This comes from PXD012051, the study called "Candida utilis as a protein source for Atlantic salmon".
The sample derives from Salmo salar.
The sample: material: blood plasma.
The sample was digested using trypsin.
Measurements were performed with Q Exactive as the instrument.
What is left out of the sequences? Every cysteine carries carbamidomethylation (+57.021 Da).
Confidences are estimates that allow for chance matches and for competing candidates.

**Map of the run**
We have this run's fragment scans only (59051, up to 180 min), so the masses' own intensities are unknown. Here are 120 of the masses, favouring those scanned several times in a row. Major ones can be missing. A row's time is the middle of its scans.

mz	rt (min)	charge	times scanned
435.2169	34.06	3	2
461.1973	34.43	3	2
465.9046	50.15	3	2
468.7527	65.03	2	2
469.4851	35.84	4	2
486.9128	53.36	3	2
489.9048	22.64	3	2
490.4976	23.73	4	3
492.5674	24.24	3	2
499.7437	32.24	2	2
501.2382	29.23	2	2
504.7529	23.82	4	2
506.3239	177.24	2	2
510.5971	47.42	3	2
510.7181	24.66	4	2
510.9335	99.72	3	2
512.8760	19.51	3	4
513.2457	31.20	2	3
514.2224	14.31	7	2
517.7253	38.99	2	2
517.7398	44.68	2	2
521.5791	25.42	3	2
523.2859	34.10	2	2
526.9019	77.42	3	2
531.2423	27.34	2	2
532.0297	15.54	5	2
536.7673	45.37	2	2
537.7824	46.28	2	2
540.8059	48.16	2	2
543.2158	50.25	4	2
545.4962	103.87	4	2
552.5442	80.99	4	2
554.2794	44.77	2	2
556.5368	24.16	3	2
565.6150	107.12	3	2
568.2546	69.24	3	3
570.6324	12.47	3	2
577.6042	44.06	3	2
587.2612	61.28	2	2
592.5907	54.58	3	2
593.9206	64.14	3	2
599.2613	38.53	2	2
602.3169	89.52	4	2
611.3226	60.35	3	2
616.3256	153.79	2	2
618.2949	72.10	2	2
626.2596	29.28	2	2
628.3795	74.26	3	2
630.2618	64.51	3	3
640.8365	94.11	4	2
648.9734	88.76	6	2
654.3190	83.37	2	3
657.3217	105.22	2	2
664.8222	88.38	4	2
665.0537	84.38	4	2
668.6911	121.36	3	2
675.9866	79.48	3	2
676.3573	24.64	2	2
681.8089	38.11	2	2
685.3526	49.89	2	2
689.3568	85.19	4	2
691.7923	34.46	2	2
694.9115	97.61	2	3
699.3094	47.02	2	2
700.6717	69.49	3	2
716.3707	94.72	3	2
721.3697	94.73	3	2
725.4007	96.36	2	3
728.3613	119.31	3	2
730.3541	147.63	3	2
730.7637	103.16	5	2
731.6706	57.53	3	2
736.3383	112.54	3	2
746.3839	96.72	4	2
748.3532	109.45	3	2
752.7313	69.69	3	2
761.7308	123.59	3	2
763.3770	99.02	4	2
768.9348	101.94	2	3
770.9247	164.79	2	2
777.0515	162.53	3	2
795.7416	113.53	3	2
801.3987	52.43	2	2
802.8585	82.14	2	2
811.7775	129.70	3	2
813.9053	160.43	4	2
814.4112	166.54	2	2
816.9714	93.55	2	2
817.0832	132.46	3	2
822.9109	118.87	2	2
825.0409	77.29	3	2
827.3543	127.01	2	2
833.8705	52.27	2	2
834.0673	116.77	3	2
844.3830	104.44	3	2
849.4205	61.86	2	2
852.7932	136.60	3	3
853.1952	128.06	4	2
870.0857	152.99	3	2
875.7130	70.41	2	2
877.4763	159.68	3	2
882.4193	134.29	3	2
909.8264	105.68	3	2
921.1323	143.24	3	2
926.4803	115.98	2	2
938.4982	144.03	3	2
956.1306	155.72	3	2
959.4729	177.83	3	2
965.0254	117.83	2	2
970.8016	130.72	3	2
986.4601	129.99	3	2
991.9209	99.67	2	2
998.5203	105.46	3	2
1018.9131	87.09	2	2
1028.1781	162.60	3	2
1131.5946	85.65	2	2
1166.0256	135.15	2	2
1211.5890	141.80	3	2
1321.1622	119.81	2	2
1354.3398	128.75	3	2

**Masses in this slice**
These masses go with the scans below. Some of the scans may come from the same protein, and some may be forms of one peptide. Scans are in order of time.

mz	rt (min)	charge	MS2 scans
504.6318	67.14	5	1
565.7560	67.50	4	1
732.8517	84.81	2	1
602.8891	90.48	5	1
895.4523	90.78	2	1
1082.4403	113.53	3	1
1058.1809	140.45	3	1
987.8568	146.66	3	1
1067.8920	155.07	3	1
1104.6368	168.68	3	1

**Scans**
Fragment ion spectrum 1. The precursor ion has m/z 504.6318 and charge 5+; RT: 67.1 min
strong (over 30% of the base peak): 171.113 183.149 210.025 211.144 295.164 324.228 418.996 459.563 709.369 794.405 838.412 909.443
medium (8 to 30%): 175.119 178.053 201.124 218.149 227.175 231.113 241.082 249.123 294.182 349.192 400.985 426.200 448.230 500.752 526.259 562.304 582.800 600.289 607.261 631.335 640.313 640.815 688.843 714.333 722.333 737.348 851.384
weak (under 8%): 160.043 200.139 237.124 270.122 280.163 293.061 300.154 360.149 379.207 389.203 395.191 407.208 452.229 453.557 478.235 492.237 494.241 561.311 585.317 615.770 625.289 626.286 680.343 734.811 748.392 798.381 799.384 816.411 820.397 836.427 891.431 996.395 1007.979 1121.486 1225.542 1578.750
Possible identities: {"MKFSDEEEFPDLSLHNNHMAK": 0.99}
Peak identities: y2 218.149, y3 349.192, y5 600.289, y6 714.333, y7 851.384, y7(2+) 426.200, y9(2+) 526.259, y10(2+) 582.800, y11(2+) 640.313, y12(2+) 688.843, y12(3+) 459.563, y15(2+) 891.431, b3 407.208, b4 494.241, b8 996.395, b12(2+) 734.811, y2-18 200.139, y2-17 201.124, y19-18(2+) 1121.486, b3-18 389.203, y11(2+) M+1 640.815

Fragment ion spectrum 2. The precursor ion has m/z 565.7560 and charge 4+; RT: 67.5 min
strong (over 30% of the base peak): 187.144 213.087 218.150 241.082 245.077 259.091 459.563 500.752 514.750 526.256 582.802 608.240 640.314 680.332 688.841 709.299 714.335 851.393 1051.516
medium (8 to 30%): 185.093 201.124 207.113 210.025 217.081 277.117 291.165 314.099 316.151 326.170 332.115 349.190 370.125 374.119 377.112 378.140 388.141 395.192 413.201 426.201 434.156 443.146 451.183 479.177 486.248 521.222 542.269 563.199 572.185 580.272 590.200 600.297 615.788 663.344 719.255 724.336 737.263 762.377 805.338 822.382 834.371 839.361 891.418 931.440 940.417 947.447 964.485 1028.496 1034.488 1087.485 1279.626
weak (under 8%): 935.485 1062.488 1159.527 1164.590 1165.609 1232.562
Compared with scan 1, this peptide measures about 259.13 Da lighter. Recurring here: that scan's y7, y7(2+), y9(2+), y10(2+), y11(2+), y12(2+), y12(3+) and y15(2+). Moved by the same mass: that scan's b8 to 737.263 (b6 here).
Possible identities: {"FSDEEEFPDLSLHNNHMAK": 0.99}
Peak identities: y2 218.150, y3 349.190, y4 486.248, y5 600.297, y6 714.335, y7 851.393, y7(2+) 426.201, y8 964.485, y9 1051.516, y9(2+) 526.256, y10 1164.590, y10(2+) 582.802, y11 1279.626, y11(2+) 640.314, y12(2+) 688.841, y12(3+) 459.563, y13(2+) 762.377, y15(2+) 891.418, b4 479.177, b6 737.263, y2-17 201.124, y7-17 834.371, y8-17 947.447, y9-17 1034.488, y12-17(2+) 680.332, b6-18 719.255, a2 207.113, a4 451.183, int. PD-28 185.093, int. PD 213.087, int. DE-28 217.081, int. EE-18 241.082, int. DE 245.077, int. EE 259.091, int. EF 277.117, int. DLS 316.151, int. PDL 326.170, int. DEE 374.119, int. PDLS 413.201, int. PDLSLH 663.344

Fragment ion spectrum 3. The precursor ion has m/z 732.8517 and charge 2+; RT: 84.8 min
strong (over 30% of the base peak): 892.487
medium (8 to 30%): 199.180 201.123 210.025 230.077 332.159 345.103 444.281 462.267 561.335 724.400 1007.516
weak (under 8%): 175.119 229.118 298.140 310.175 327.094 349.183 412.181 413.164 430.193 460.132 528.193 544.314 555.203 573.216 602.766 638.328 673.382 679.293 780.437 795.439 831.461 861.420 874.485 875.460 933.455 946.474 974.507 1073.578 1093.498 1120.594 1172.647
Possible identities: {"GGDDLDPAYVLSSR": 0.99}
Peak identities: y1 175.119, y3 349.183, y4 462.267, y5 561.335, y6 724.400, y7 795.439, y8 892.487, y9 1007.516, y10 1120.594, b3 230.077, b4 345.103, b6 573.216, y3-17 332.159, y5-17 544.314, y8-18 874.485, y8-17 875.460, b4-18 327.094, b6-18 555.203, int. LS 201.123, int. DL 229.118

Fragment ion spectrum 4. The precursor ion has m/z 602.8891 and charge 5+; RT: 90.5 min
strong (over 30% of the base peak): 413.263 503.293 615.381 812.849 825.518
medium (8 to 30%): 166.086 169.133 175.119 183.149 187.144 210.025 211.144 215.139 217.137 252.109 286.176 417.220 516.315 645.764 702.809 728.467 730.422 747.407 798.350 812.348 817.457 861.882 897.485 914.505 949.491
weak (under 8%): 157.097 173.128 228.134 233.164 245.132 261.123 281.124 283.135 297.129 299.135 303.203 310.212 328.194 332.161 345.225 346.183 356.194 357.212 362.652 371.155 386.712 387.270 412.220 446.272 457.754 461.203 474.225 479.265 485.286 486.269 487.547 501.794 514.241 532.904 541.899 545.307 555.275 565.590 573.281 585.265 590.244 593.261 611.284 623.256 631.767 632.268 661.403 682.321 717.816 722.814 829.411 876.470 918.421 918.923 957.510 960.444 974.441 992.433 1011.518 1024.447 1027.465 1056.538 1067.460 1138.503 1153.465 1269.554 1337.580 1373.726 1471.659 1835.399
Possible identities: {"HNHGFMWNEHLGYVLTCPSNLGTGLR": 0.99}
Peak identities: y1 175.119, y3 345.225, y4 446.272, y5 503.293, y7 730.422, y8 817.457, y9 914.505, y9(2+) 457.754, b2 252.109, b5 593.261, b5(2+) 297.129, b6(2+) 362.652, b9 1153.465, b10(2+) 645.764, b12(3+) 487.547, b13(2+) 812.348, b13(3+) 541.899, b14(2+) 861.882, b15(2+) 918.421, y3-17 328.194, y5-18 485.286, y5-17 486.269, y9-17 897.485, b3-18 371.155, int. PSN-18 281.124, int. PSN 299.135, int. PSNL 412.220, b13(2+) M+1 812.849, b15(2+) M+1 918.923

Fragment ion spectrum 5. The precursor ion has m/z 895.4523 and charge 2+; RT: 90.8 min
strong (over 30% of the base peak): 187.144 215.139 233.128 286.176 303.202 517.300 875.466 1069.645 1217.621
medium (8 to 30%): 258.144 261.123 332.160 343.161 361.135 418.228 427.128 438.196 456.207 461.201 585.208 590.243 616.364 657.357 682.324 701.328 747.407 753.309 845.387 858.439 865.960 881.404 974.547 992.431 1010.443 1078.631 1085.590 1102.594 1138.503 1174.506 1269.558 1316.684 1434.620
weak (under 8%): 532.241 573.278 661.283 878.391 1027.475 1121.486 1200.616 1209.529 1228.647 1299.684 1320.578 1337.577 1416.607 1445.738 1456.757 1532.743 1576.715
Possible identities: {"LGSSEVDQVQMVVDGVK": 0.99}
Peak identities: y3 303.202, y4 418.228, y5 517.300, y6 616.364, y7 747.407, y8 875.466, y9 974.547, y10 1102.594, y11 1217.621, y12 1316.684, y13 1445.738, y14 1532.743, b3 258.144, b6 573.278, y3-17 286.176, y8-17 858.439, b5-18 456.207, int. VDQ 343.161, int. GSSE 361.135

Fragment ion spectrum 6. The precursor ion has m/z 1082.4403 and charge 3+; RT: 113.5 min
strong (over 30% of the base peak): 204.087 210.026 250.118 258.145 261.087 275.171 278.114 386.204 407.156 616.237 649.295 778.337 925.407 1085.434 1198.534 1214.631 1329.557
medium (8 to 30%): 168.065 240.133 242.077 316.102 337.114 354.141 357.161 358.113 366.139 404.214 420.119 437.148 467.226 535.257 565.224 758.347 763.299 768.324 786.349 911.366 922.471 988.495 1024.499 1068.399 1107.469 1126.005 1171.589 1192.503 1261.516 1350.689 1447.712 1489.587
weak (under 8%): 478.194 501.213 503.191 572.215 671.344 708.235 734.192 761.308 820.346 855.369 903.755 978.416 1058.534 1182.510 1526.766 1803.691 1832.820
Possible identities: {"NYEPVCGSDGISYANECMLCFENMEQK": 0.99}
Peak identities: y2 275.171, y3 404.214, y4 535.257, y5 649.295, y6 778.337, y7 925.407, y8 1085.434, y9 1198.534, y10 1329.557, y11 1489.587, y14 1803.691, b2 278.114, b3 407.156, b6 763.299, b11 1192.503, y2-17 258.145, y3-18 386.204, y6-17 761.308, y8-17 1068.399, b2-17 261.087, b12-18 1261.516, a2 250.118, int. PVC 357.161, int. CGSD 420.119, int. CFE 437.148, int. YANE 478.194, int. PVCGS 501.213, int. NMEQ 503.191, int. PVCGSD 616.237

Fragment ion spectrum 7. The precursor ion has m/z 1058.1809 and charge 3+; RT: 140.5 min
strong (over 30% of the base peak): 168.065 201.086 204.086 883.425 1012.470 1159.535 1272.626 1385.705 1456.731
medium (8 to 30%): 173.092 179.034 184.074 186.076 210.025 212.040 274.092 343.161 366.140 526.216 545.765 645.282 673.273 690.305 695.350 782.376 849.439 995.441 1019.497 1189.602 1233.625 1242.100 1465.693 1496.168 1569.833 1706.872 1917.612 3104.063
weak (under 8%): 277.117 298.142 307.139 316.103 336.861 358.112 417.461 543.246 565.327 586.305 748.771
Possible identities: {"AEIDNFFETNGVEHLALIFETSNSYVGR": 0.90}
Peak identities: y6 695.350, y7 782.376, y8 883.425, y9 1012.470, y10 1159.535, y11 1272.626, y12 1385.705, y13 1456.731, y14 1569.833, y15 1706.872, y22(2+) 1242.100, b2 201.086, b5 543.246, b6 690.305, y9-17 995.441, y22-17(2+) 1233.625, b5-17 526.216, b6-17 673.273, a2 173.092, int. FE 277.117, int. IDN 343.161

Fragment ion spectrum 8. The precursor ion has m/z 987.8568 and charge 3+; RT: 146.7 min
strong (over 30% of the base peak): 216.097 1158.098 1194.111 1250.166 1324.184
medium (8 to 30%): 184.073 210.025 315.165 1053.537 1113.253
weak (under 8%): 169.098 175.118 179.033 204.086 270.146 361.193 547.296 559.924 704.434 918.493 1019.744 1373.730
Possible identities: {"TNVFLAPISISAVLTQLSMGASPDRSER with an M+1 precursor": 0.55}
Peak identities: y1 175.118, y4 547.296, y22(2+) 1158.098, y24(2+) 1250.166, b2 216.097, b3 315.165, int. AP 169.098

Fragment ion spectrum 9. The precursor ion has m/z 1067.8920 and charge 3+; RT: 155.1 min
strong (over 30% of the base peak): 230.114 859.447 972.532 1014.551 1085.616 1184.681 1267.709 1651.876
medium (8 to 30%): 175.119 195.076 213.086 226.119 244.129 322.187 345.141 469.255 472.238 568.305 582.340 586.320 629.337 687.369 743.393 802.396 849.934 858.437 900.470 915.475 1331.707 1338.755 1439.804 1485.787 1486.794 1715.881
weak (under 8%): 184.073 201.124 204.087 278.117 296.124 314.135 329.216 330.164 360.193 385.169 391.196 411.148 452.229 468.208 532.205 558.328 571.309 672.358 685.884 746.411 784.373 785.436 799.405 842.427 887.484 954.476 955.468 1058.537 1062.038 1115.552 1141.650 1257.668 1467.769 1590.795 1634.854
Possible identities: {"TQDKITDIVKDLDPDTAM[Oxidation]VLINYIFFR with an M+1 precursor": 0.90}
Peak identities: y1 175.119, y2 322.187, y3 469.255, y4 582.340, y6 859.447, y7 972.532, y8 1085.616, y9 1184.681, y10 1331.707, y14 1715.881, y14(2+) 858.437, b2 230.114, b3 345.141, b5 586.320, b6 687.369, b7 802.396, b8 915.475, b9 1014.551, b11 1257.668, b11(2+) 629.337, b12(2+) 685.884, b13 1485.787, b13(2+) 743.393, b19(2+) 1058.537, y3-17 452.229, y6-17 842.427, y11-64 1338.755, y12-64 1439.804, y14-64 1651.876, y14-17(2+) 849.934, b2-17 213.086, b5-18 568.305, b13-18 1467.769, a5 558.328, a8 887.484, int. DK 244.129, int. PDT-18 296.124, int. PDT 314.135, int. ITD 330.164, int. M[Oxidation]VL 360.193, int. PDTA 385.169, int. INY 391.196, int. KDLD 472.238, int. PDTAM[Oxidation] 532.205, b13 M+1 1486.794

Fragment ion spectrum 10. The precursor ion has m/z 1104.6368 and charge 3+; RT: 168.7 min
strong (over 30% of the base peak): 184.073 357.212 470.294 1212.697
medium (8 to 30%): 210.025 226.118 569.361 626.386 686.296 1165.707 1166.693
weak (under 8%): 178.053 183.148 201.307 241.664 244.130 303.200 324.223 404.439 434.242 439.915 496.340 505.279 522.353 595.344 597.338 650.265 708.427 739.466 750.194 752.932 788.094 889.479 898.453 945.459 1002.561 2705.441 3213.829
Possible identities: unknown

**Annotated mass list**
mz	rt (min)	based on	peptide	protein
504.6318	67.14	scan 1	MKFSDEEEFPDLSLHNNHMAK	a variant or close relative of ckm2
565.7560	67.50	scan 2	FSDEEEFPDLSLHNNHMAK	a variant or close relative of ckm2
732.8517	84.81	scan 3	GGDDLDPAYVLSSR	a variant or close relative of ckm2
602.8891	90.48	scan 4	HNHGFMWNEHLGYVLTCPSNLGTGLR	ckm2
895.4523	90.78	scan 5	LGSSEVDQVQMVVDGVK	ckm2
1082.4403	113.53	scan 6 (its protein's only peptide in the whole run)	NYEPVCGSDGISYANECMLCFENMEQK	Trypsin inhibitor ClTI-1 (A0A1S3SUN6) (rests on one peptide)
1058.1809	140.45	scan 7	AEIDNFFETNGVEHLALIFETSNSYVGR	Sulfhydryl oxidase (A0A1S3PBL0)
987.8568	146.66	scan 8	TNVFLAPISISAVLTQLSMGASPDRSER with an M+1 precursor (uncertain)	Pigment epithelium-derived factor (A0A1S3RKU6), if the peptide is right
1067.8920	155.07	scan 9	TQDKITDIVKDLDPDTAM[Oxidation]VLINYIFFR with an M+1 precursor	Alpha-1-antitrypsin homolog (A0A1S3SAE4)
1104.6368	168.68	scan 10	unlabelled	-

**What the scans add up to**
- Scans 1, 2, 3, 4 and 5: 5 peptides of creatine kinase (ckm2, B5DGP0) or of its close relatives.